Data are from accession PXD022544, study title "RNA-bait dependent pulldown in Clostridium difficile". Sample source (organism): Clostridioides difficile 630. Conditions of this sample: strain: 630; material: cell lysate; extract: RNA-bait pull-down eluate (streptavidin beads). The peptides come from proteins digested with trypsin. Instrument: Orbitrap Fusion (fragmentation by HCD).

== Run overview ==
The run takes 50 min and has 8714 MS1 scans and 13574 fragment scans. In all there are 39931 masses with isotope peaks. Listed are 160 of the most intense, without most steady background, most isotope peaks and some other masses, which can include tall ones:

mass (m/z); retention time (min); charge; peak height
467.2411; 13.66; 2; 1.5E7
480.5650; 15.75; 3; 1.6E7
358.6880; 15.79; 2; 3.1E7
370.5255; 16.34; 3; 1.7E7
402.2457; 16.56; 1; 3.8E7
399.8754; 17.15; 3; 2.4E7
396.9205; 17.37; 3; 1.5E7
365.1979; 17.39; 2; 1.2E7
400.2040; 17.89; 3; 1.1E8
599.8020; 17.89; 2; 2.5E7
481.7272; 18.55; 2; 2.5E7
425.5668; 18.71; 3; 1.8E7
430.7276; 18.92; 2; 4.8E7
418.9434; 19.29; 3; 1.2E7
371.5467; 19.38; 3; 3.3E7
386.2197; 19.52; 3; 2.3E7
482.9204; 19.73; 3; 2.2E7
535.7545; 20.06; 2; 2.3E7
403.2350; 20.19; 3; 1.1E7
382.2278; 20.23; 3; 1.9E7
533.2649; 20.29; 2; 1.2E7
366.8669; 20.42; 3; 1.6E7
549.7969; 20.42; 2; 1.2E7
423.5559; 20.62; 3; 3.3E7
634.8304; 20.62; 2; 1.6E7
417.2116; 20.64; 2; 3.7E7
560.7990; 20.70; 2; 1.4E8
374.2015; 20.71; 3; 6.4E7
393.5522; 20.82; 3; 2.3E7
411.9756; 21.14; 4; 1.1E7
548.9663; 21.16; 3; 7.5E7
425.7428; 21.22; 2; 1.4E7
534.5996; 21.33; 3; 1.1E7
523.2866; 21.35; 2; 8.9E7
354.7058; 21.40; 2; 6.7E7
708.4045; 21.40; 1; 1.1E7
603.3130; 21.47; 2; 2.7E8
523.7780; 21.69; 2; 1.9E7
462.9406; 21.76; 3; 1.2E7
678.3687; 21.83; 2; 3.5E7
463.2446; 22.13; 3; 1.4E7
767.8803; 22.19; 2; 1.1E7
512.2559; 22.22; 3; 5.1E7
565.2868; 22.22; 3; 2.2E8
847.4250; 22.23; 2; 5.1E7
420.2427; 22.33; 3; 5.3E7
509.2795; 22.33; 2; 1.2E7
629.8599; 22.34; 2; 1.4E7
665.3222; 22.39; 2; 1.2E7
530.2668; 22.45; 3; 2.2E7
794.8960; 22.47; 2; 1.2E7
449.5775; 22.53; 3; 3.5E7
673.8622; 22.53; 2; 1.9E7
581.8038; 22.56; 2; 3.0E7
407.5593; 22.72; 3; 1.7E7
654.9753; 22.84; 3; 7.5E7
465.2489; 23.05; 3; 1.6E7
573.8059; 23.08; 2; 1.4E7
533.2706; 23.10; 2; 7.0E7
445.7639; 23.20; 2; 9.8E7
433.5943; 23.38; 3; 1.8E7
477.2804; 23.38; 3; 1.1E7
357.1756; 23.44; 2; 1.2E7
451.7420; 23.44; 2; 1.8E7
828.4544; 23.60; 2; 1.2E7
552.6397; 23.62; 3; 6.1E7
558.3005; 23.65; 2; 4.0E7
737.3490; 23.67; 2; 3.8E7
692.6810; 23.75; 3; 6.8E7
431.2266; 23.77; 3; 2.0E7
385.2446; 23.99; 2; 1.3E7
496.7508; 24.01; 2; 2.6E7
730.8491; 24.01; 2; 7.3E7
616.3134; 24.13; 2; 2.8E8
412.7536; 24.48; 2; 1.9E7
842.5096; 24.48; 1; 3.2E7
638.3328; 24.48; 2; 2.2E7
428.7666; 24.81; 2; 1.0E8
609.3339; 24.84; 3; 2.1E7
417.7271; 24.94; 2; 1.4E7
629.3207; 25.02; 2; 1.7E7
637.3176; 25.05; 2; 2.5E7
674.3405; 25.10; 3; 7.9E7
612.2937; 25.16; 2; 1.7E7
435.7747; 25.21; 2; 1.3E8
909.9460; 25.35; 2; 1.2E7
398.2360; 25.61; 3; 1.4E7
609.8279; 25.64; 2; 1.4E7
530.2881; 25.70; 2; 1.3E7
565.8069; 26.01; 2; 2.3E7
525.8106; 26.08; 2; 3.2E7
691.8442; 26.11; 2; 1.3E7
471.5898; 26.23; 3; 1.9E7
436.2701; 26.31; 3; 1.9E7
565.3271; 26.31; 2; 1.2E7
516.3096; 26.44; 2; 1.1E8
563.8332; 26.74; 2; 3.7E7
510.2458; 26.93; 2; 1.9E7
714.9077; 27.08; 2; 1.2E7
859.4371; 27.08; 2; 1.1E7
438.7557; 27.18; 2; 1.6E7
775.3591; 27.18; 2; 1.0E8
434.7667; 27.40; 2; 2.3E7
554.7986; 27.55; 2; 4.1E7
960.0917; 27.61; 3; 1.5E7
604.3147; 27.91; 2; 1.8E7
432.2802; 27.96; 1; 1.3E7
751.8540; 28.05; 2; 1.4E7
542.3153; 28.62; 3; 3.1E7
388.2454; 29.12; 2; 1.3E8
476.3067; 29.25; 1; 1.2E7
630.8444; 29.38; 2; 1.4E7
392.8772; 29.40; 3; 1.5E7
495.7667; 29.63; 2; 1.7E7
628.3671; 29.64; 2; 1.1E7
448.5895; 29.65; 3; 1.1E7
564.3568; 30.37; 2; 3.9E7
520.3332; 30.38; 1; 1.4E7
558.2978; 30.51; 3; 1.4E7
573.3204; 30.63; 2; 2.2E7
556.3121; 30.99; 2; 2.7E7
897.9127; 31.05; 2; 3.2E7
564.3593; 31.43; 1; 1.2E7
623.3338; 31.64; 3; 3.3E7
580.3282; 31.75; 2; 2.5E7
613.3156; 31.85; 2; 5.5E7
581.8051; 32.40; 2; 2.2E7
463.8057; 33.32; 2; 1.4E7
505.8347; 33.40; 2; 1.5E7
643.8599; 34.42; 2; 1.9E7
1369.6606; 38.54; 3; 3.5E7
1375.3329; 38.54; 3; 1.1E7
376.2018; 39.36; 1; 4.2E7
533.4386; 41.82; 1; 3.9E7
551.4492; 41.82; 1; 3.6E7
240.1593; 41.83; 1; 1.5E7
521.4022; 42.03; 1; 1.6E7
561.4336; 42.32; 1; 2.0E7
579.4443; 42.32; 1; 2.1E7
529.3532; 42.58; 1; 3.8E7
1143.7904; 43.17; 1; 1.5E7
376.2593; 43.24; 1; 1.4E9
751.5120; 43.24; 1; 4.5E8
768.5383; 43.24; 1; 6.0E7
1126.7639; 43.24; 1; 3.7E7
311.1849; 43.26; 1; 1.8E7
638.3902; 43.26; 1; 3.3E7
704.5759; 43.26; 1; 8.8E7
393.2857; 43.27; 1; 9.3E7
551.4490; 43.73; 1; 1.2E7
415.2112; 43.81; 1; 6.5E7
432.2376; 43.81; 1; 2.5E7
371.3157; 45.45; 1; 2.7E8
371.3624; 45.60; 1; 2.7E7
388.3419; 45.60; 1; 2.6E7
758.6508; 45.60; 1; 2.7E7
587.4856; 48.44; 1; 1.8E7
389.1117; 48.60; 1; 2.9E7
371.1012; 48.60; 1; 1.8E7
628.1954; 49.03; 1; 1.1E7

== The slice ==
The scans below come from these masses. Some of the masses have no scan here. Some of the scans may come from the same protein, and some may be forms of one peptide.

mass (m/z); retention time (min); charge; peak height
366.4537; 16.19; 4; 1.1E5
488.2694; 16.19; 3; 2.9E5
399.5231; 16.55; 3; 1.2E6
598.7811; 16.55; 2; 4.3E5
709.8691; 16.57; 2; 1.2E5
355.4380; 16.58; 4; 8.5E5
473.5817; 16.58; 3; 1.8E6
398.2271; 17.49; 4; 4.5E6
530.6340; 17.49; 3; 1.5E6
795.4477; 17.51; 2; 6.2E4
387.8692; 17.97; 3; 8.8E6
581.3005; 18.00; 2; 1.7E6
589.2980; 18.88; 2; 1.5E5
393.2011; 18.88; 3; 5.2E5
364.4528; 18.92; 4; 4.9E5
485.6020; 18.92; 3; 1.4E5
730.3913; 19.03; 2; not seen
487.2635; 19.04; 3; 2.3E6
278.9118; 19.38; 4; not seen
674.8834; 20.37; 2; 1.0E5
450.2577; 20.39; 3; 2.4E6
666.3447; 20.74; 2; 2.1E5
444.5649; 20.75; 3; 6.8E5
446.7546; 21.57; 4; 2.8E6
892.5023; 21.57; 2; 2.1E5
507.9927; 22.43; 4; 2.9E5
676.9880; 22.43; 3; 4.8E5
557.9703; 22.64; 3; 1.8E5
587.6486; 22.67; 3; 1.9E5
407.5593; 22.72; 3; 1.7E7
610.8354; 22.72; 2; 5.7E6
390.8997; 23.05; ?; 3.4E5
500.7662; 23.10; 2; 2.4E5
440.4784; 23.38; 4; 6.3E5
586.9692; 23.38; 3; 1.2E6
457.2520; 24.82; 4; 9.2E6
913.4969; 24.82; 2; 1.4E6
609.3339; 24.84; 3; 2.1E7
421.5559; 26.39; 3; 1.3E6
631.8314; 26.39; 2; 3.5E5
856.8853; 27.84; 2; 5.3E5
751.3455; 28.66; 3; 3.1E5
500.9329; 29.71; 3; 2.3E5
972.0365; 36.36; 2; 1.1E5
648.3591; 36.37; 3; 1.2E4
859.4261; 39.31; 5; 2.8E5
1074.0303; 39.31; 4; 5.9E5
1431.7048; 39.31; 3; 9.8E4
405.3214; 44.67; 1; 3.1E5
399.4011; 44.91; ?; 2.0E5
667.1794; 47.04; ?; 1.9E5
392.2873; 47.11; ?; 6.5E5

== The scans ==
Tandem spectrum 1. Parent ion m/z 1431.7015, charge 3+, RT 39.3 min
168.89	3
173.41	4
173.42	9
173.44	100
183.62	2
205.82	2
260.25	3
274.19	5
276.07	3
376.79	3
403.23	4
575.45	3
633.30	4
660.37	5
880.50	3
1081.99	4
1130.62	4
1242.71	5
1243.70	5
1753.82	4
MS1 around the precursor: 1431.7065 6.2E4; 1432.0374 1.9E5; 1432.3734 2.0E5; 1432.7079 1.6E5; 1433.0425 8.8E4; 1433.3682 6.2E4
Ions assigned: 274.19 y2 | 403.23 y3 | 660.37 y5 | 1081.99 b18^2 | 1242.71 y10 | 1753.82 b15-H2O
Top candidate: VKEETLAHFEETLEDFEDFVGDIEEVLQDIIKEEVR
ID confidence: tentative, 60%
Other contenders: something else - tentative, 40%
From: Polyribonucleotide nucleotidyltransferase (pnp, Q18BI4), if the peptide is right

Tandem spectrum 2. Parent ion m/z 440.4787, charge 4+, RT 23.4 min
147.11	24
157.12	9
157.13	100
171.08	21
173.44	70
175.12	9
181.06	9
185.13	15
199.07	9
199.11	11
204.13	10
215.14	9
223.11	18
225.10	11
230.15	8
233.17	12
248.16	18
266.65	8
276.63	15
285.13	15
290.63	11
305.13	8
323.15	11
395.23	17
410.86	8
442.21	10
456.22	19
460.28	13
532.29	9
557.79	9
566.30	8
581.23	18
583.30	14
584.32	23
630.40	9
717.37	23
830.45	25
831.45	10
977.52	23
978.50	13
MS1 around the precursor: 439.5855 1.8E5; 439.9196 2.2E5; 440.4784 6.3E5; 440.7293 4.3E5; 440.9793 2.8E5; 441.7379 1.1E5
Ions assigned: 147.11 y1 | 157.13 a2 | 185.13 b2 | 225.10 SH internal | 230.15 y2-H2O | 248.16 y2 | 266.65 y4^2 | 285.13 HF internal | 323.15 GQH internal | 395.23 y3 | 456.22 b9-H2O^2 | 532.29 y4 | 557.79 y9^2 | 717.37 y6 | 830.45 y7 | 977.52 y8
Top candidate: ALQSGTSHFLGQHFTK
ID confidence: confident, 99%
Other contenders: none in contention
From: Proline--tRNA ligase 2 (proS2, Q18CD7)

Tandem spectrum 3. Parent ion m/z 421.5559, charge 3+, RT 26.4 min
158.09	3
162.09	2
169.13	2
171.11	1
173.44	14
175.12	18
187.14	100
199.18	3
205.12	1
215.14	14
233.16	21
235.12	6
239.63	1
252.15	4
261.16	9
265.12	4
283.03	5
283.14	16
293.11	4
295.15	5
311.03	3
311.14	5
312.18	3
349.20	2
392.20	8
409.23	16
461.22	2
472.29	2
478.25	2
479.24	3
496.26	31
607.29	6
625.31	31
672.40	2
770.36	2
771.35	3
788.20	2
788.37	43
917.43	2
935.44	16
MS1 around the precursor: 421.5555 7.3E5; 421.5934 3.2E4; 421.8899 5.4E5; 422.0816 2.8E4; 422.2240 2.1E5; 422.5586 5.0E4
Ions assigned: 158.09 y1-NH3 | 175.12 y1 | 187.14 a2 | 205.12 y3^2 | 215.14 b2 | 233.16 IF-CO internal | 235.12 PH internal | 239.63 y4-H2O^2 | 261.16 IF internal | 265.12 YE-CO internal | 283.14 FY-CO internal | 293.11 YE internal | 295.15 y2-NH3 | 311.14 FY internal | 312.18 y2 | 392.20 y3-NH3 | 409.23 y3 | 478.25 y4-H2O | 479.24 y4-NH3 | 496.26 y4 | 607.29 y5-H2O | 625.31 y5 | 770.36 y6-H2O | 771.35 y6-NH3 | 788.37 y6 | 917.43 y7-H2O | 935.44 y7
Top candidate: TIIFYESPHR
ID confidence: confident, 99%
Other contenders: none in contention
From: Ribosomal RNA small subunit methyltransferase I (rsmI, Q181E6)

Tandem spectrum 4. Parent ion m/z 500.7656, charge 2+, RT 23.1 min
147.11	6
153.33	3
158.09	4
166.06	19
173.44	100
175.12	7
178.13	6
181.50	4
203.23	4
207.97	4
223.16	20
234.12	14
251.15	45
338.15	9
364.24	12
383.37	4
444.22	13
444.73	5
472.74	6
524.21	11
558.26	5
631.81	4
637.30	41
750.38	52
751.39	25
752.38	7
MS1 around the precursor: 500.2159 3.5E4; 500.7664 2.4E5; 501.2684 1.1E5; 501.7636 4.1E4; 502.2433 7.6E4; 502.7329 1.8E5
Ions assigned: 158.09 y1-NH3 | 175.12 y1 | 223.16 a2 | 251.15 b2 | 338.15 y2 | 364.24 b3 | 444.22 y7^2 | 524.21 y4 | 637.30 y5 | 750.38 y6
Top candidate: IHILGEM[Dioxidation]R
ID confidence: fairly confident, 90%
Other contenders: none in contention
From: Polyribonucleotide nucleotidyltransferase (pnp, Q18BI4)

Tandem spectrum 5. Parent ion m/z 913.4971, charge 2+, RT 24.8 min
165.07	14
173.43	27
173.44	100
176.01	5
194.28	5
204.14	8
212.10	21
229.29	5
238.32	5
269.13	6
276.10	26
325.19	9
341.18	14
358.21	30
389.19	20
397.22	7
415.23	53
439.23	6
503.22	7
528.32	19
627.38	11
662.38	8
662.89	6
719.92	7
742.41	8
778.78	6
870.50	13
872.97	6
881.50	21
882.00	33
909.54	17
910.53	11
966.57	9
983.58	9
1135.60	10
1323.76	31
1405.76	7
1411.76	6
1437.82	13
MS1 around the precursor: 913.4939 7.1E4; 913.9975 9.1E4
Ions assigned: 204.14 y2 | 212.10 b2-CH4SO | 269.13 GPGG internal | 276.10 b2 | 325.19 b3-CH4SO | 341.18 y4-NH3 | 358.21 y4 | 389.19 b3 | 415.23 y5 | 439.23 b4-CH4SO | 503.22 b4 | 528.32 y6 | 627.38 y7 | 662.38 y13^2 | 742.41 y8 | 870.50 y9 | 881.50 p-CH4SO^2 | 882.00 p-CH4SO^2 M+1 | 966.57 y10-NH3 | 983.58 y10 | 1323.76 y13 | 1411.76 b12 | 1437.82 y14
Top candidate: M[Oxidation]QINPDKIKDVIGPGGK
ID confidence: confident, 99%
Other contenders: none in contention
From: Polyribonucleotide nucleotidyltransferase (pnp, Q18BI4)

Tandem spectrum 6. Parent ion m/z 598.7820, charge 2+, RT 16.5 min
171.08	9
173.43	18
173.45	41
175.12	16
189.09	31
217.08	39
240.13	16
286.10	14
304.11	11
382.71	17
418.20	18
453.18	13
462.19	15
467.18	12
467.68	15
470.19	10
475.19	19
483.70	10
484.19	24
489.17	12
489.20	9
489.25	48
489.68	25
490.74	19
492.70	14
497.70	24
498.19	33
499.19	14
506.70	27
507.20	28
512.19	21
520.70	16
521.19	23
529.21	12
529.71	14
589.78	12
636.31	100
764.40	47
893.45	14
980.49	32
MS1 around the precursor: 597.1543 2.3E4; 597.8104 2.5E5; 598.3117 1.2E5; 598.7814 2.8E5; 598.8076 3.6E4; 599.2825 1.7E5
Ions assigned: 175.12 y1 | 189.09 a2 | 217.08 b2 | 286.10 b3-H2O | 304.11 b3 | 382.71 y7^2 | 418.20 y4 | 489.25 y5 | 490.74 y9^2 | 589.78 p-H2O^2 | 636.31 y6 | 764.40 y7 | 893.45 y8 | 980.49 y9
Top candidate: SESEKFAGGER
ID confidence: confident, 99%
Other contenders: none in contention
From: Proline--tRNA ligase 2 (proS2, Q18CD7)

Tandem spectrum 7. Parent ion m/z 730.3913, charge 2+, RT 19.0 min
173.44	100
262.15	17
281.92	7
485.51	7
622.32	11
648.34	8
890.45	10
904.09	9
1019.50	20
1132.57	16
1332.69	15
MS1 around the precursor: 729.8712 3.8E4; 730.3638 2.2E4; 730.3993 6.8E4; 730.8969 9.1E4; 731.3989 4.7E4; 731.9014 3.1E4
Ions assigned: 262.15 y2 | 890.45 y7 | 1019.50 y8 | 1132.57 y9
Top candidate: KAQLEELKEESR
ID confidence: fairly confident, 90%
Other contenders: none in contention
From: Ribosomal RNA small subunit methyltransferase I (rsmI, Q181E6)

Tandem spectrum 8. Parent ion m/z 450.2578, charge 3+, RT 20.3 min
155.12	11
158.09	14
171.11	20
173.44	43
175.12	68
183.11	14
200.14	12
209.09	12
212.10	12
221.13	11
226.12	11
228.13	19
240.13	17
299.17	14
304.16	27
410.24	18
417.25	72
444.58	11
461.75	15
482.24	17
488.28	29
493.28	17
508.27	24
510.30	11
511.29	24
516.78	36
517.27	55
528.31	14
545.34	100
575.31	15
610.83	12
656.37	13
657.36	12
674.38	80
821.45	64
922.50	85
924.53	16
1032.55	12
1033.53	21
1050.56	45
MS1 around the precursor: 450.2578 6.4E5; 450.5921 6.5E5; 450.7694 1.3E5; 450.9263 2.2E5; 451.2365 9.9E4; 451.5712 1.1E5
Ions assigned: 158.09 y1-NH3 | 171.11 AV internal | 175.12 y1 | 183.11 b2-NH3 | 200.14 b2 | 228.13 VQ internal | 299.17 AVQ internal | 304.16 y2 | 410.24 b4-NH3 | 417.25 y3 | 444.58 p-NH3^3 | 461.75 y7^2 | 510.30 b5-H2O | 511.29 b5-NH3 | 516.78 y8-H2O^2 | 517.27 y8-NH3^2 | 528.31 b5 | 545.34 y4 | 575.31 y9^2 | 610.83 y10^2 | 656.37 y5-H2O | 657.36 b6-H2O | 674.38 y5 | 821.45 y6 | 922.50 y7 | 1032.55 y8-H2O | 1033.53 y8-NH3 | 1050.56 y8
Top candidate: KAVQTFEKLER
ID confidence: confident, 99%
Other contenders: none in contention
From: Polyribonucleotide nucleotidyltransferase (pnp, Q18BI4)

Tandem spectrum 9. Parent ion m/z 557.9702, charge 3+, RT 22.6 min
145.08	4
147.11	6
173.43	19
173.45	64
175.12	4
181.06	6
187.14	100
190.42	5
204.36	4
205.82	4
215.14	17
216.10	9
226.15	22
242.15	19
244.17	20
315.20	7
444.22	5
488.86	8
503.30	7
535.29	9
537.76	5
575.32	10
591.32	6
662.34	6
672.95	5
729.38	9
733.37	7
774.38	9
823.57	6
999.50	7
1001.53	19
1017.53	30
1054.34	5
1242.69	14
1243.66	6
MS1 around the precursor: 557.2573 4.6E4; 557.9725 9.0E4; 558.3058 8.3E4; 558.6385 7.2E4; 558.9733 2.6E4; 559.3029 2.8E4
Ions assigned: 147.11 y1 | 187.14 a2 | 215.14 b2 | 216.10 SQ internal | 226.15 y2-H2O | 242.15 KP[Oxidation] internal | 244.17 y2 | 315.20 y3 | 444.22 y8-NH3^2 | 575.32 y5 | 662.34 y6 | 729.38 y13^2 | 999.50 y9-H2O | 1017.53 y9 | 1242.69 y11
Top candidate: TISQPKP[Oxidation]ELSPYAPK
ID confidence: tentative, 45%
Other contenders: TISQP[Oxidation]KPELSPYAPK - doubtful, 25%; something else - doubtful, 30%
From: Polyribonucleotide nucleotidyltransferase (pnp, Q18BI4), if the peptide is right

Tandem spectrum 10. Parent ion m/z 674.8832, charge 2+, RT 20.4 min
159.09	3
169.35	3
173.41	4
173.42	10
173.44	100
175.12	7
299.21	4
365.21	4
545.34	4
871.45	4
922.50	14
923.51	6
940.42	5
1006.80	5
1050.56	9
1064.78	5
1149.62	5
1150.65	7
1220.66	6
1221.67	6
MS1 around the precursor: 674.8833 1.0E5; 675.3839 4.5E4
The same neutral mass as scan 8, at another charge and at about the same time. Shared peaks include scan 8's y1, y4, y7 and y8.
Ions assigned: 175.12 y1 | 299.21 b3 | 545.34 y4 | 922.50 y7 | 1050.56 y8 | 1149.62 y9 | 1220.66 y10 | 1221.67 y10 M+1
Top candidate: KAVQTFEKLER
ID confidence: confident, 99%
Other contenders: none in contention
From: Polyribonucleotide nucleotidyltransferase (pnp, Q18BI4)

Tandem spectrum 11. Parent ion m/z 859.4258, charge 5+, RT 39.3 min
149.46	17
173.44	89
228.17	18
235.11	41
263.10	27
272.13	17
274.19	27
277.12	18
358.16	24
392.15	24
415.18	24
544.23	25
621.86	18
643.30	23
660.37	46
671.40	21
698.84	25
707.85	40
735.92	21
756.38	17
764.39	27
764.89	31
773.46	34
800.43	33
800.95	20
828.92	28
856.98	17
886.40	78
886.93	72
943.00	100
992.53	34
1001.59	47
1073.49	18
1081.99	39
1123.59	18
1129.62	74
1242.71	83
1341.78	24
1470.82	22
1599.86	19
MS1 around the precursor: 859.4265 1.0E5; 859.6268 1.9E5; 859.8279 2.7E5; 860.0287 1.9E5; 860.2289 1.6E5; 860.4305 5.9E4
Ions assigned: 228.17 b2 | 235.11 DF-CO internal | 263.10 DF internal | 272.13 VGD internal | 274.19 y2 | 277.12 FE internal | 358.16 LED internal | 392.15 EDF internal | 621.86 y10^2 | 660.37 y5 | 671.40 y11^2 | 698.84 b12-H2O^2 | 707.85 b12^2 | 735.92 y12^2 | 764.39 b13^2 | 764.89 b13^2 M+1 | 773.46 y6 | 800.43 y13^2 | 828.92 b14^2 | 856.98 y14^2 | 943.00 y16^2 | 992.53 y17^2 | 1073.49 b18-NH3^2 | 1081.99 b18^2 | 1123.59 y19^2 | 1129.62 y9 | 1242.71 y10 | 1341.78 y11 | 1470.82 y12 | 1599.86 y13
Top candidate: VKEETLAHFEETLEDFEDFVGDIEEVLQDIIKEEVR
ID confidence: fairly confident, 90%
Other contenders: none in contention
From: Polyribonucleotide nucleotidyltransferase (pnp, Q18BI4)

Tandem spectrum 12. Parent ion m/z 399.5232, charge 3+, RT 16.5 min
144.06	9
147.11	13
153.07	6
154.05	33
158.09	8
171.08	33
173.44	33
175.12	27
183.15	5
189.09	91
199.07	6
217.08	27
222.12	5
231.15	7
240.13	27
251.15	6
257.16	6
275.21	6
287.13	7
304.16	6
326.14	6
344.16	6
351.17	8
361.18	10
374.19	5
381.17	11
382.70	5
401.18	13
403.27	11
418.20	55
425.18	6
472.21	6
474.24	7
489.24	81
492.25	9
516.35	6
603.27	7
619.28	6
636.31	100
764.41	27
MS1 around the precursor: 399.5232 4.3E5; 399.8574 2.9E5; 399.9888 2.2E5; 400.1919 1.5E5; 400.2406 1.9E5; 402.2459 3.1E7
Same neutral mass as scan 6, in a different charge state and at about the same time. Recurring here: that scan's b2, y1, y4, y5, y6, y7 and y7^2.
Ions assigned: 158.09 y1-NH3 | 175.12 y1 | 189.09 a2 | 199.07 b2-H2O | 217.08 b2 | 287.13 y2-NH3 | 304.16 y2 | 344.16 y3-NH3 | 361.18 y3 | 374.19 y7-NH3^2 | 381.17 b7-H2O^2 | 382.70 y7^2 | 401.18 y4-NH3 | 418.20 y4 | 472.21 y5-NH3 | 489.24 y5 | 492.25 SEKF internal | 619.28 y6-NH3 | 636.31 y6 | 764.41 y7
Top candidate: SESEKFAGGER
ID confidence: confident, 99%
Other contenders: none in contention
From: Proline--tRNA ligase 2 (proS2, Q18CD7)

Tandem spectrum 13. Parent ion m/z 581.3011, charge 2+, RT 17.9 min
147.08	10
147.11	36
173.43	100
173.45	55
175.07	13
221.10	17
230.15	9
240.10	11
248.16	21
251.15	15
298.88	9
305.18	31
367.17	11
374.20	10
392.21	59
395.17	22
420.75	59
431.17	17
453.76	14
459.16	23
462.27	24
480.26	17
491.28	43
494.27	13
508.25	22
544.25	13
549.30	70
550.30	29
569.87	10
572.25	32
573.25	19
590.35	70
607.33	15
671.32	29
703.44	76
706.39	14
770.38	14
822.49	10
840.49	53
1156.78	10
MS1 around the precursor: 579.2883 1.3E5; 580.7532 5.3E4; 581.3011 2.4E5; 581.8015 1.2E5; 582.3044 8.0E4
Ions assigned: 147.08 a2 | 147.11 y1 | 175.07 b2 | 230.15 y2-H2O | 248.16 y2 | 251.15 HL internal | 305.18 y3 | 374.20 y4-H2O | 392.21 y4 | 395.17 b4-CH4SO | 420.75 y8^2 | 431.17 a4 | 459.16 b4 | 462.27 y9-CH4SO^2 | 491.28 y5 | 494.27 y9^2 | 508.25 b10^2 | 549.30 p-CH4SO^2 | 572.25 b5 | 590.35 y6 | 671.32 b6 | 703.44 y7 | 706.39 b7-CH4SO | 770.38 b7 | 822.49 y8-H2O | 840.49 y8
Top candidate: SSM[Oxidation]HLVVSGTK
ID confidence: confident, 99%
Other contenders: none in contention
From: Polyribonucleotide nucleotidyltransferase (pnp, Q18BI4)

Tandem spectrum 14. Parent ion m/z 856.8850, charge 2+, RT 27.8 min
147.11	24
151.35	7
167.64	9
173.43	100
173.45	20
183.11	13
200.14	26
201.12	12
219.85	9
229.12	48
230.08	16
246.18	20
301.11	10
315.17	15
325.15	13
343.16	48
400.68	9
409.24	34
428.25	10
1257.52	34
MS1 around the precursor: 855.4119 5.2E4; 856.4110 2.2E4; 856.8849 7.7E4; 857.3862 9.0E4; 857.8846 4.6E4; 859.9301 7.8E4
Ions assigned: no assignments
Top candidate: unidentified

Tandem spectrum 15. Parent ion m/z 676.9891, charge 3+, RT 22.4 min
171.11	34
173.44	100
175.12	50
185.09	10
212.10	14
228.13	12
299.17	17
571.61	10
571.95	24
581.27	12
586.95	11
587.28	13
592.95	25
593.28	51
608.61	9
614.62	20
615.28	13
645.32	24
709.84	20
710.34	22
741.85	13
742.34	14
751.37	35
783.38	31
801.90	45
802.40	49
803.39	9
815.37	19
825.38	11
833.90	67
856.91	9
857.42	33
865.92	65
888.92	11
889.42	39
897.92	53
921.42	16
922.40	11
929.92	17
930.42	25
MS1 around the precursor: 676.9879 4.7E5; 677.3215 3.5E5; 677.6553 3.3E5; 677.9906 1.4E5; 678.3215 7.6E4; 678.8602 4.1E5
Ions assigned: 171.11 b2 | 175.12 y1 | 299.17 b3 | 709.84 y11-CH4SO^2 | 710.34 y11-CH4SO^2 M+1 | 741.85 y11^2 | 815.37 y12^2 | 897.92 y14-CH4SO^2 | 921.42 y14-NH3^2 | 929.92 y14^2 | 930.42 y14^2 M+1
Top candidate: AVQTFEKLERM[Oxidation]ENM[Oxidation]DR
ID confidence: fairly confident, 90%
Other contenders: none in contention
From: Polyribonucleotide nucleotidyltransferase (pnp, Q18BI4)

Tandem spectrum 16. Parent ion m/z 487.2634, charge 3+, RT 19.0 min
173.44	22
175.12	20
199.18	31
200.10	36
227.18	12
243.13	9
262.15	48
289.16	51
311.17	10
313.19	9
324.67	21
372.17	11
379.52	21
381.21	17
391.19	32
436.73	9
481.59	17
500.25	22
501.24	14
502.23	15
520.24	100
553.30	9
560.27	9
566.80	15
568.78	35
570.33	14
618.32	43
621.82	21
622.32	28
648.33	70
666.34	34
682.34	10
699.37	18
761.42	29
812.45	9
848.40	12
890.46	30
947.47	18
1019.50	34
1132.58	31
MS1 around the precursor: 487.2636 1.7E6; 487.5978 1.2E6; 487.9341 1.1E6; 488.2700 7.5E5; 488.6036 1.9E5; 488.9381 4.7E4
The same neutral mass as scan 7, in a different charge state and at about the same time. The peaks in common include scan 7's y2, y7, y8 and y9.
Ions assigned: 175.12 y1 | 200.10 AQ internal | 243.13 LE internal | 262.15 y2 | 311.17 b3-NH3 | 313.19 AQL internal | 324.67 y5^2 | 372.17 LEE internal | 381.21 y6^2 | 391.19 y3 | 436.73 y7-H2O^2 | 481.59 p-NH3^3 | 501.24 y8-H2O^2 | 502.23 y4-H2O | 520.24 y4 | 553.30 b5-NH3 | 566.80 y9^2 | 570.33 b5 | 621.82 y10-H2O^2 | 622.32 y10-NH3^2 | 648.33 y5 | 666.34 y11^2 | 682.34 b6-NH3 | 699.37 b6 | 761.42 y6 | 812.45 b7 | 890.46 y7 | 1019.50 y8 | 1132.58 y9
Top candidate: KAQLEELKEESR
ID confidence: confident, 99%
Other contenders: none in contention
From: Ribosomal RNA small subunit methyltransferase I (rsmI, Q181E6)

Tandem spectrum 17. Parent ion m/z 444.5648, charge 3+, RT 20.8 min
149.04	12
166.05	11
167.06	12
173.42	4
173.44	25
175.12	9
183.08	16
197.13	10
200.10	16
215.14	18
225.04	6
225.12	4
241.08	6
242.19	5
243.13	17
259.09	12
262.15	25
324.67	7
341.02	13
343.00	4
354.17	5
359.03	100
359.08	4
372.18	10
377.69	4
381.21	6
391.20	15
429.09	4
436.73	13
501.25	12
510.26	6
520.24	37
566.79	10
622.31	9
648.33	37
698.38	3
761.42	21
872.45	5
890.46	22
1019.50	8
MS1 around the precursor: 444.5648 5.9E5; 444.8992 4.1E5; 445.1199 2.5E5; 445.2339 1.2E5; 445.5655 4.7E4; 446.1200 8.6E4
Relative to scan 7, the neutral mass is about 128.10 Da lighter. Shared peaks include that scan's y2, y7 and y8.
Ions assigned: 175.12 y1 | 183.08 b2-NH3 | 200.10 b2 | 215.14 LE-CO internal | 225.12 LE-H2O internal | 241.08 EE-H2O internal | 242.19 LK internal | 243.13 LE internal | 259.09 EE internal | 262.15 y2 | 324.67 y5^2 | 354.17 LEE-H2O internal | 372.18 LEE internal | 381.21 y6^2 | 391.20 y3 | 436.73 y7-H2O^2 | 501.25 y8-H2O^2 | 510.26 y8^2 | 520.24 y4 | 566.79 y9^2 | 622.31 y10-NH3^2 | 648.33 y5 | 761.42 y6 | 872.45 y7-H2O | 890.46 y7 | 1019.50 y8
Top candidate: AQLEELKEESR
ID confidence: confident, 99%
Other contenders: none in contention
From: Ribosomal RNA small subunit methyltransferase I (rsmI, Q181E6)

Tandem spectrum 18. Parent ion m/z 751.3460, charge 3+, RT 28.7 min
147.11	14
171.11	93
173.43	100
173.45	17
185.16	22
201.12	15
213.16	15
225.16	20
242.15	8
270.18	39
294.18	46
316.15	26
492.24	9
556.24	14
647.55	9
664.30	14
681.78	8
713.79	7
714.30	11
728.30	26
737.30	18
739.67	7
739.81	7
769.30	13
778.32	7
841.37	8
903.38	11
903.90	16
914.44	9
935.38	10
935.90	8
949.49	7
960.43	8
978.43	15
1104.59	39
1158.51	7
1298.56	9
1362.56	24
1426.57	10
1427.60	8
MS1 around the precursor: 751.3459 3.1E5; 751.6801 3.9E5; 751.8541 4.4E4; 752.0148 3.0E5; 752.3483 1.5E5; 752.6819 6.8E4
Ions assigned: 147.11 y1 | 171.11 b2 | 185.16 VL-CO internal | 201.12 LS internal | 213.16 VL internal | 242.15 IQ internal | 270.18 b3 | 294.18 y2 | 316.15 LSD internal | 492.24 y4-CH4SO | 556.24 y4 | 664.30 y6-CH4SO | 728.30 y6 | 769.30 y13-NH3^2 | 841.37 y7 | 914.44 y8-CH4SO | 935.38 y16^2 | 960.43 y8-H2O | 978.43 y8 | 1158.51 y10-CH4SO | 1362.56 y12-CH4SO | 1426.57 y12
Top candidate: VAVLSDIQGM[Oxidation]EDHLGDM[Oxidation]DFK
ID confidence: confident, 99%
Other contenders: none in contention
From: Polyribonucleotide nucleotidyltransferase (pnp, Q18BI4)

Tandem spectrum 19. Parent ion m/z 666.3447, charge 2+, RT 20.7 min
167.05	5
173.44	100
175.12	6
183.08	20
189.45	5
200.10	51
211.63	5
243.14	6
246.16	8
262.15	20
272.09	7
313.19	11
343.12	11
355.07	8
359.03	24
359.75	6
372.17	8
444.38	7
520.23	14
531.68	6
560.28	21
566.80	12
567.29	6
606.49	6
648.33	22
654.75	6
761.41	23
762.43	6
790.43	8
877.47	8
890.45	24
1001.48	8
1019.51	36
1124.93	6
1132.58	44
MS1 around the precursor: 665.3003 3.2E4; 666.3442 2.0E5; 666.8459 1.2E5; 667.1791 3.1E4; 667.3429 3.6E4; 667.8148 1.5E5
Same neutral mass as scan 17, in a different charge state and at about the same time. The peaks in common include that scan's y1, y2, y4, y5, y6, y7, y8 and y9^2.
Ions assigned: 175.12 y1 | 183.08 b2-NH3 | 200.10 b2 | 243.14 LE internal | 262.15 y2 | 313.19 b3 | 372.17 LEE internal | 520.23 y4 | 566.80 y9^2 | 648.33 y5 | 761.41 y6 | 890.45 y7 | 1001.48 y8-H2O | 1019.51 y8 | 1132.58 y9
Top candidate: AQLEELKEESR
ID confidence: confident, 99%
Other contenders: none in contention
From: Ribosomal RNA small subunit methyltransferase I (rsmI, Q181E6)

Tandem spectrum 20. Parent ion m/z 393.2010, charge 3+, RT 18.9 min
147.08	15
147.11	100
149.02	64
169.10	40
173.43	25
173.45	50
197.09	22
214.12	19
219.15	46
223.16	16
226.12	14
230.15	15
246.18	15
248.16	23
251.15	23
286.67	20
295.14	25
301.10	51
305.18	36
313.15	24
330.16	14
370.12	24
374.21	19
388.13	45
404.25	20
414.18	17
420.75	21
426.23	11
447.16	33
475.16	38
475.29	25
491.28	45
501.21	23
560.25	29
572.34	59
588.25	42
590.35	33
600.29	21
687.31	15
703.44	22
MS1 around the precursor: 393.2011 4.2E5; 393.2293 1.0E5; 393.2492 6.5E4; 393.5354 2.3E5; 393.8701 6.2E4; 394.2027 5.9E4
Against scan 13, this peptide measures about 15.99 Da heavier. Shared peaks include scan 13's y1, y2, y3, y5, y6, y7 and y8^2. Moved by the same mass: scan 13's b4 to 475.16, b5 to 588.25, b6 to 687.31.
Ions assigned: 147.08 a2 | 147.11 y1 | 223.16 HL-CO internal | 230.15 y2-H2O | 248.16 y2 | 251.15 HL internal | 286.67 y6-H2O^2 | 301.10 M[Dioxidation]H internal | 305.18 y3 | 370.12 SM[Dioxidation]H-H2O internal | 374.21 y4-H2O | 388.13 SM[Dioxidation]H internal | 414.18 M[Dioxidation]HL internal | 420.75 y8^2 | 447.16 a4 | 475.16 b4 | 491.28 y5 | 501.21 SM[Dioxidation]HL internal | 560.25 a5 | 572.34 y6-H2O | 588.25 b5 | 590.35 y6 | 687.31 b6 | 703.44 y7
Top candidate: SSM[Dioxidation]HLVVSGTK
ID confidence: fairly confident, 85%
Other contenders: something else - doubtful, 15%
From: Polyribonucleotide nucleotidyltransferase (pnp, Q18BI4)

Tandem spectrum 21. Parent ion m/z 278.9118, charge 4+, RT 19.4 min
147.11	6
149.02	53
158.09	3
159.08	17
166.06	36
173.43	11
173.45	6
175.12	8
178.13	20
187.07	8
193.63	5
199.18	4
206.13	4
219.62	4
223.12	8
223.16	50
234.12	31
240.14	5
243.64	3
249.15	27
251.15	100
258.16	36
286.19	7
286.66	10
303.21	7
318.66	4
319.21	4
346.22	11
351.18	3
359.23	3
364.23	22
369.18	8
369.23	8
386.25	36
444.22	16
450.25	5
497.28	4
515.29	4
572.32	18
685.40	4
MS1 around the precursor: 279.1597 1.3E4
Compared with scan 4, the neutral mass is about 112.10 Da heavier. Shared peaks include that scan's b2 and b3. Shifted by that mass: that scan's y2 to 450.25 (y3 here).
Ions assigned: 147.11 y1 | 223.16 a2 | 251.15 b2 | 286.19 y2-NH3 | 286.66 y5-CH4SO^2 | 303.21 y2 | 318.66 y5^2 | 346.22 b3-H2O | 364.23 b3 | 386.25 y3-CH4SO | 450.25 y3 | 515.29 y4-CH4SO | 572.32 y5-CH4SO | 685.40 y6-CH4SO
Top candidate: IHILGEM[Oxidation]RK
ID confidence: confident, 99%
Other contenders: none in contention
From: Polyribonucleotide nucleotidyltransferase (pnp, Q18BI4)

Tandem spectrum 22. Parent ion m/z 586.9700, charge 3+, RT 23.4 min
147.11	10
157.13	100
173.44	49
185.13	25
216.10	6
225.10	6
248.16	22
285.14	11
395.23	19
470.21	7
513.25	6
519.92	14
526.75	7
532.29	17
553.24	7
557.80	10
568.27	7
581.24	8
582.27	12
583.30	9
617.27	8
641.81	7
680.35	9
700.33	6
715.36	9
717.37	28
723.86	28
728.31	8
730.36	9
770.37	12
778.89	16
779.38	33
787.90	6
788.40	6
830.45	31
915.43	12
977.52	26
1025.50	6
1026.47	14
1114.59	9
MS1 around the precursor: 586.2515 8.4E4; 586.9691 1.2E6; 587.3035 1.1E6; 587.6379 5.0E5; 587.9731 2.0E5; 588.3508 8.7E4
Same neutral mass as scan 2, in a different charge state and at about the same time. Recurring here: scan 2's y1, y2, y3, y4, y6, y7, y8 and y9^2.
Ions assigned: 147.11 y1 | 157.13 a2 | 185.13 b2 | 216.10 QS internal | 225.10 SH internal | 248.16 y2 | 285.14 HF internal | 395.23 y3 | 513.25 b10-NH3^2 | 532.29 y4 | 557.80 y9^2 | 680.35 y12^2 | 715.36 y13-NH3^2 | 717.37 y6 | 723.86 y13^2 | 778.89 y14-H2O^2 | 779.38 y14-NH3^2 | 787.90 y14^2 | 788.40 y14^2 M+1 | 830.45 y7 | 977.52 y8 | 1025.50 b10-NH3 | 1114.59 y9
Top candidate: ALQSGTSHFLGQHFTK
ID confidence: confident, 99%
Other contenders: none in contention
From: Proline--tRNA ligase 2 (proS2, Q18CD7)

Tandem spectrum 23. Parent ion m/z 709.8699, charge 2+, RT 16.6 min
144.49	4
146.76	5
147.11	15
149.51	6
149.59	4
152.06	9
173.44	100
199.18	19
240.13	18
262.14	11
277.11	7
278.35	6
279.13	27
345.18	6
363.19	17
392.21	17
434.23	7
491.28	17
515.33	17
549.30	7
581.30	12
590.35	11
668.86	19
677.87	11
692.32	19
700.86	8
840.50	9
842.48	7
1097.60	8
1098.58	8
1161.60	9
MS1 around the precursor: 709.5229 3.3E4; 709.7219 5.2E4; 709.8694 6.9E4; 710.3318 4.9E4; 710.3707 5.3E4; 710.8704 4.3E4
Relative to scan 13, this peptide measures about 257.14 Da heavier. The peaks in common include that scan's y1, y4, y5, y6 and y8.
Ions assigned: 147.11 y1 | 240.13 b2-H2O | 345.18 b3 | 392.21 y4 | 491.28 y5 | 549.30 y11-CH4SO^2 | 581.30 y11^2 | 590.35 y6 | 677.87 p-CH4SO^2 | 700.86 p-H2O^2 | 840.50 y8 | 1097.60 y11-CH4SO | 1161.60 y11
Top candidate: EKSSM[Oxidation]HLVVSGTK
ID confidence: confident, 99%
Other contenders: none in contention
From: Polyribonucleotide nucleotidyltransferase (pnp, Q18BI4)

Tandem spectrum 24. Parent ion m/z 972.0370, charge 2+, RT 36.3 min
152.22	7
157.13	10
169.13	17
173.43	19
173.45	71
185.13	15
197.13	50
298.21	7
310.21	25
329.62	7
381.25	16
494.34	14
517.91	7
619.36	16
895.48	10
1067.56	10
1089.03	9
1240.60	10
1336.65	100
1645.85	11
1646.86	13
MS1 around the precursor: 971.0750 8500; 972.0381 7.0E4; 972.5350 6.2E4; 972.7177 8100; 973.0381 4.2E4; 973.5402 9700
Ions assigned: 157.13 a2 | 169.13 PV-CO internal | 185.13 b2 | 197.13 PV internal | 298.21 b3 | 310.21 LPV internal | 494.34 b5 | 619.36 y5 | 895.48 y7 | 1336.65 y11 | 1645.85 y14 | 1646.86 y14 M+1
Top candidate: ALLPVIPSQEEFPYAIR
ID confidence: fairly confident, 90%
Other contenders: none in contention
From: Polyribonucleotide nucleotidyltransferase (pnp, Q18BI4)

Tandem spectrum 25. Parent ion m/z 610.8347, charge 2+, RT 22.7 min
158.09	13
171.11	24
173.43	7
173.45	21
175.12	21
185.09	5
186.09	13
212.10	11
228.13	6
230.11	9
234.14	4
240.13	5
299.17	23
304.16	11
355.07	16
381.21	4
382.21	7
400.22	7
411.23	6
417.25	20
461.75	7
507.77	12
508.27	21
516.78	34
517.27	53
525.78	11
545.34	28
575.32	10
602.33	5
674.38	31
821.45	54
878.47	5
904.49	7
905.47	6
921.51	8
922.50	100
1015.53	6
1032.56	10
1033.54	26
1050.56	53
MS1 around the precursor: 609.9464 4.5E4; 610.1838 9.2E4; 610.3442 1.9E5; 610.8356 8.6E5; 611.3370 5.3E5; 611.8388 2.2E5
Against scan 8, the neutral mass is about 128.10 Da lighter. Recurring here: that scan's y3, y4, y5, y6, y7, y7^2, y8 and y9^2. Shifted by that mass: scan 8's b5 to 400.22 (b4 here).
Ions assigned: 158.09 y1-NH3 | 171.11 b2 | 175.12 y1 | 212.10 QT-H2O internal | 228.13 VQ internal | 230.11 QT internal | 299.17 b3 | 304.16 y2 | 382.21 b4-H2O | 400.22 b4 | 411.23 y6^2 | 417.25 y3 | 461.75 y7^2 | 516.78 y8-H2O^2 | 517.27 y8-NH3^2 | 525.78 y8^2 | 545.34 y4 | 575.32 y9^2 | 674.38 y5 | 821.45 y6 | 904.49 y7-H2O | 905.47 y7-NH3 | 922.50 y7 | 1032.56 y8-H2O | 1033.54 y8-NH3 | 1050.56 y8
Top candidate: AVQTFEKLER
ID confidence: confident, 99%
Other contenders: none in contention
From: Polyribonucleotide nucleotidyltransferase (pnp, Q18BI4)

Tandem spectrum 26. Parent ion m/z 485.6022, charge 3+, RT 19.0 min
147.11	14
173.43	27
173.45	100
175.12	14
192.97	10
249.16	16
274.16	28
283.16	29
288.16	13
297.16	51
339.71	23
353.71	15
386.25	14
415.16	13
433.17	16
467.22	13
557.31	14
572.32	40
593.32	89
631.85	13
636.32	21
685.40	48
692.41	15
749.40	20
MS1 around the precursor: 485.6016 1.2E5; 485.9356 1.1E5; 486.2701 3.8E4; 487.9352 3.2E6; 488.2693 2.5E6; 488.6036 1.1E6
Ions assigned: 147.11 y1 | 288.16 b5-H2O^2 | 297.16 b5^2 | 353.71 b6^2 | 386.25 y3-CH4SO | 572.32 y5-CH4SO | 593.32 b5 | 636.32 y5 | 685.40 y6-CH4SO | 749.40 y6
Top candidate: EGRIHILGEM[Oxidation]RK
ID confidence: fairly confident, 90%
Other contenders: none in contention
From: Polyribonucleotide nucleotidyltransferase (pnp, Q18BI4)

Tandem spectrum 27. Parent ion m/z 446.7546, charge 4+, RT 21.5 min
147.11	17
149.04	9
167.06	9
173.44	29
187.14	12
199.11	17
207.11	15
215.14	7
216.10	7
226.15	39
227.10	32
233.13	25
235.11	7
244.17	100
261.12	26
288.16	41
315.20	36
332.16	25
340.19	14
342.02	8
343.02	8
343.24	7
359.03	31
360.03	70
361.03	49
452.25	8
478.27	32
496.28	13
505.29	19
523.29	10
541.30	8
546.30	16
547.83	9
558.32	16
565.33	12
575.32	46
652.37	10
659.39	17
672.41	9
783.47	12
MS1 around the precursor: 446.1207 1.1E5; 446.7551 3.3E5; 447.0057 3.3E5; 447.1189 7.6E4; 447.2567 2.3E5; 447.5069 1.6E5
Ions assigned: 147.11 y1 | 187.14 TI-CO internal | 199.11 PE-CO internal | 207.11 YA-CO internal | 215.14 TI internal | 216.10 SQ internal | 226.15 y2-H2O | 227.10 PE internal | 233.13 PY-CO internal | 235.11 YA internal | 244.17 y2 | 261.12 PY internal | 288.16 y5^2 | 315.20 y3 | 332.16 PYA internal | 340.19 PEL internal | 343.24 b3 | 452.25 y12^3 | 478.27 y4 | 496.28 b9-H2O^2 | 505.29 b9^2 | 541.30 b5-NH3 | 558.32 b5 | 565.33 PKPEL internal | 575.32 y5 | 652.37 PKPELS internal | 783.47 b7
Top candidate: KTISQPKPELSPYAPK
ID confidence: confident, 99%
Other contenders: none in contention
From: Polyribonucleotide nucleotidyltransferase (pnp, Q18BI4)

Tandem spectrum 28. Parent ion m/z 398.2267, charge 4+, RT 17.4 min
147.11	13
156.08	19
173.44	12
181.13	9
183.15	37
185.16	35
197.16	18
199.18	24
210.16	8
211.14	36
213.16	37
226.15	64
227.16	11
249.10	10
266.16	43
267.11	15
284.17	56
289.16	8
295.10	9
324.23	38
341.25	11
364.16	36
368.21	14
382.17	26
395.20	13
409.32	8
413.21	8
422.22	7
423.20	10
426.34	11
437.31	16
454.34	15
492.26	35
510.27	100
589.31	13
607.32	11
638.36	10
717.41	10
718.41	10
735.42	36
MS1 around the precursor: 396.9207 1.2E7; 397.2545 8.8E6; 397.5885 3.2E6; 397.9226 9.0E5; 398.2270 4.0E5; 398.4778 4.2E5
Ions assigned: 147.11 y1 | 199.18 a2 | 422.22 y10^3
Top candidate: LIVHENVRPDNRK
ID confidence: doubtful, 35%
Other contenders: KLIVHENVRPDNR - doubtful, 25%; something else - tentative, 40%
From: Polyribonucleotide nucleotidyltransferase (pnp, Q18BI4), if the peptide is right

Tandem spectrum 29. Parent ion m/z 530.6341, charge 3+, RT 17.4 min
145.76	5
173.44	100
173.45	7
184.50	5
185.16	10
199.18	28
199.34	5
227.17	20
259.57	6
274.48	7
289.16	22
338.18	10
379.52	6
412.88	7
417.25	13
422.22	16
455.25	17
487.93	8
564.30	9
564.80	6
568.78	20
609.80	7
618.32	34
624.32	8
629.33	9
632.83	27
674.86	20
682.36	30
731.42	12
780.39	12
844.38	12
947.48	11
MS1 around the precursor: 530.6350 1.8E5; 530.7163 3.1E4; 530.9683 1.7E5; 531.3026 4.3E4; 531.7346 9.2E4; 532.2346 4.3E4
Ions assigned: 199.18 a2 | 227.17 b2 | 417.25 y3 | 422.22 y10^3 | 455.25 y11^3 | 564.30 y9^2 | 624.32 y10-NH3^2 | 629.33 y5 | 632.83 y10^2 | 682.36 y11^2
Top candidate: LIVHENVRPDNRK
ID confidence: fairly confident, 90%
Other contenders: none in contention
From: Polyribonucleotide nucleotidyltransferase (pnp, Q18BI4)

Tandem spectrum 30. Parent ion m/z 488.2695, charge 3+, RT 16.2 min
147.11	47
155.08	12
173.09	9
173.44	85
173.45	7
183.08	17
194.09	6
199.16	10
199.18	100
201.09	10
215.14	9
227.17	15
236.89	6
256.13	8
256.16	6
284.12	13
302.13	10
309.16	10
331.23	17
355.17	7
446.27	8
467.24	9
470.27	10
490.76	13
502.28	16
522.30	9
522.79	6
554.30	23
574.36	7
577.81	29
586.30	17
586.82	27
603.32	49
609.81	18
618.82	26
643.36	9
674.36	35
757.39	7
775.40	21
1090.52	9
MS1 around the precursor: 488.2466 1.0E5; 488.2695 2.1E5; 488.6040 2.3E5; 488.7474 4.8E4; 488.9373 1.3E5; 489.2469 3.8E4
Ions assigned: 147.11 y1 | 199.18 a2 | 227.17 b2 | 331.23 y3 | 522.30 y10-CH4SO^2 | 554.30 y10^2 | 574.36 y5 | 586.82 y11-CH4SO^2 | 609.81 y11-H2O^2 | 618.82 y11^2
Top candidate: LIESGM[Oxidation]NKKDAIK
ID confidence: fairly confident, 95%
Other contenders: none in contention
From: Ribosomal RNA small subunit methyltransferase I (rsmI, Q181E6)

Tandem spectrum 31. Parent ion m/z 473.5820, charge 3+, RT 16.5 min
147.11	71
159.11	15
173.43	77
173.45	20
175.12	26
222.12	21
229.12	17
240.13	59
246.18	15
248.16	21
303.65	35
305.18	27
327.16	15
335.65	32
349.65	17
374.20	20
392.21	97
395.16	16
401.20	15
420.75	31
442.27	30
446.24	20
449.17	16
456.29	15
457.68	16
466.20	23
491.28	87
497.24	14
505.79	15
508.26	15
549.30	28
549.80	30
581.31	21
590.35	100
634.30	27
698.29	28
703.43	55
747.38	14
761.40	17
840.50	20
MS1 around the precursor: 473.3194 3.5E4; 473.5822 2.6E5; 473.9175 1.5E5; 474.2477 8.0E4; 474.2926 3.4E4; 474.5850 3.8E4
The same neutral mass as scan 23, in a different charge state and at about the same time. The peaks in common include that scan's y1, y4, y5, y6 and y11^2.
Ions assigned: 147.11 y1 | 240.13 b2-H2O | 248.16 y2 | 305.18 y3 | 327.16 b3-H2O | 349.65 b6-H2O^2 | 374.20 y4-H2O | 392.21 y4 | 420.75 y8^2 | 491.28 y5 | 549.30 y11-CH4SO^2 | 549.80 y11-CH4SO^2 M+1 | 581.31 y11^2 | 590.35 y6 | 698.29 b6-H2O | 703.43 y7
Top candidate: EKSSM[Oxidation]HLVVSGTK
ID confidence: confident, 99%
Other contenders: none in contention
From: Polyribonucleotide nucleotidyltransferase (pnp, Q18BI4)

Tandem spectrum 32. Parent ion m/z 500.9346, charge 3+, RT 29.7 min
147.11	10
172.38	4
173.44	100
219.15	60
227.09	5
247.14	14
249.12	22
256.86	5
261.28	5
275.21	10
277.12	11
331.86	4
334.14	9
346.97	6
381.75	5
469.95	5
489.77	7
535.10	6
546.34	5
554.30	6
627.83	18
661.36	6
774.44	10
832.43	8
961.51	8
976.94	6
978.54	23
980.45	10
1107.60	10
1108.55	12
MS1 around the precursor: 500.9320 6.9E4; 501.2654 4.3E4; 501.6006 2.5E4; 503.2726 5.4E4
Ions assigned: 147.11 y1 | 219.15 a2 | 247.14 b2 | 249.12 FE-CO internal | 275.21 y2 | 277.12 FE internal | 334.14 FEG internal | 489.77 y8^2 | 546.34 y4 | 554.30 y9^2 | 627.83 y10^2 | 661.36 y5 | 774.44 y6 | 961.51 y8-NH3 | 978.54 y8 | 1107.60 y9
Top candidate: FVFEGFLDRDKK
ID confidence: confident, 99%
Other contenders: none in contention
From: Ribosomal RNA small subunit methyltransferase I (rsmI, Q181E6)

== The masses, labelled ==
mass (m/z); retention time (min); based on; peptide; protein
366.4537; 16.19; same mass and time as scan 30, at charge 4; LIESGM[Oxidation]NKKDAIK; rsmI
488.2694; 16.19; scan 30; LIESGM[Oxidation]NKKDAIK; rsmI
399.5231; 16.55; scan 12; SESEKFAGGER; proS2
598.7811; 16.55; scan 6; SESEKFAGGER; proS2
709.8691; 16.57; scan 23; EKSSM[Oxidation]HLVVSGTK; pnp
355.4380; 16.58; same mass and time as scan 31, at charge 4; EKSSM[Oxidation]HLVVSGTK; pnp
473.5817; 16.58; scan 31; EKSSM[Oxidation]HLVVSGTK; pnp
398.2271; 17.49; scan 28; LIVHENVRPDNRK (only a guess); pnp, if the peptide is right
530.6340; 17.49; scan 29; LIVHENVRPDNRK; pnp
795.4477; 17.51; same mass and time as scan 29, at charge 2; LIVHENVRPDNRK; pnp
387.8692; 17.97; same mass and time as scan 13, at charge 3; SSM[Oxidation]HLVVSGTK; pnp
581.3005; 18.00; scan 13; SSM[Oxidation]HLVVSGTK; pnp
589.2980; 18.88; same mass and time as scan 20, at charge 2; SSM[Dioxidation]HLVVSGTK; pnp
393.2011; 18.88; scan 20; SSM[Dioxidation]HLVVSGTK; pnp
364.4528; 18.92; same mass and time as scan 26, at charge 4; EGRIHILGEM[Oxidation]RK; pnp
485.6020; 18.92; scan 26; EGRIHILGEM[Oxidation]RK; pnp
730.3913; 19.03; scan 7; KAQLEELKEESR; rsmI
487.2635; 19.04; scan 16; KAQLEELKEESR; rsmI
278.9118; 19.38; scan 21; IHILGEM[Oxidation]RK; pnp
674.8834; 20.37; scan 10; KAVQTFEKLER; pnp
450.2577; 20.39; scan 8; KAVQTFEKLER; pnp
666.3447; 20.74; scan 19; AQLEELKEESR; rsmI
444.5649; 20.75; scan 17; AQLEELKEESR; rsmI
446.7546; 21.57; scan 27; KTISQPKPELSPYAPK; pnp
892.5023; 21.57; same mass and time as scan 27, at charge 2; KTISQPKPELSPYAPK; pnp
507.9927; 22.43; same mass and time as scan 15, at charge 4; AVQTFEKLERM[Oxidation]ENM[Oxidation]DR; pnp
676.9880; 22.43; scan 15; AVQTFEKLERM[Oxidation]ENM[Oxidation]DR; pnp
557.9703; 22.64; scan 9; TISQPKP[Oxidation]ELSPYAPK (only a guess); pnp, if the peptide is right
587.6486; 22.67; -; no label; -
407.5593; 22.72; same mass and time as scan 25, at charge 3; AVQTFEKLER; pnp
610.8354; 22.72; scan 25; AVQTFEKLER; pnp
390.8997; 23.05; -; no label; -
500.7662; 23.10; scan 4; IHILGEM[Dioxidation]R; pnp
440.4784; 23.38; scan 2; ALQSGTSHFLGQHFTK; proS2
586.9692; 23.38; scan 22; ALQSGTSHFLGQHFTK; proS2
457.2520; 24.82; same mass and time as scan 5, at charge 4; M[Oxidation]QINPDKIKDVIGPGGK; pnp
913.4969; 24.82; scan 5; M[Oxidation]QINPDKIKDVIGPGGK; pnp
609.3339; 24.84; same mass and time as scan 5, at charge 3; M[Oxidation]QINPDKIKDVIGPGGK; pnp
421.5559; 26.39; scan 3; TIIFYESPHR; rsmI
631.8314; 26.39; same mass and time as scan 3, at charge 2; TIIFYESPHR; rsmI
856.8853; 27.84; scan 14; no label; -
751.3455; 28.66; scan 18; VAVLSDIQGM[Oxidation]EDHLGDM[Oxidation]DFK; pnp
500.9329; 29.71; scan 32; FVFEGFLDRDKK; rsmI
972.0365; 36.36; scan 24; ALLPVIPSQEEFPYAIR; pnp
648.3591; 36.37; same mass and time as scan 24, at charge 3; ALLPVIPSQEEFPYAIR; pnp
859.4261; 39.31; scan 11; VKEETLAHFEETLEDFEDFVGDIEEVLQDIIKEEVR; pnp
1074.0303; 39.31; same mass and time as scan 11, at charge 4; VKEETLAHFEETLEDFEDFVGDIEEVLQDIIKEEVR; pnp
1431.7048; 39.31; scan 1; VKEETLAHFEETLEDFEDFVGDIEEVLQDIIKEEVR (uncertain); pnp, if the peptide is right
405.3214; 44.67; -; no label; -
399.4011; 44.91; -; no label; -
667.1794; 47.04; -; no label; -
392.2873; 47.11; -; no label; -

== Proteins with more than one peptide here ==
- Scans 2, 6, 12 and 22: 2 peptides of Proline--tRNA ligase 2 (proS2, Q18CD7). These scans cover residues 205-215 and 228-243 of its 481 residues.
- Scans 3, 7, 16, 17, 19, 30 and 32: 5 peptides of Ribosomal RNA small subunit methyltransferase I (rsmI, Q181E6). These scans cover residues 130-141, 144-165 and 245-257 of its 277 residues.
- Scans 4, 5, 8, 10, 11, 13, 15, 18, 20, 21, 23, 24, 25, 26, 27, 29 and 31: 14 peptides of Polyribonucleotide nucleotidyltransferase (pnp, Q18BI4). These scans cover residues 171-183, 256-308, 310-322, 412-428, 477-496, 530-556 and 560-576 of its 703 residues. Scans 1, 9 and 28 may belong here too.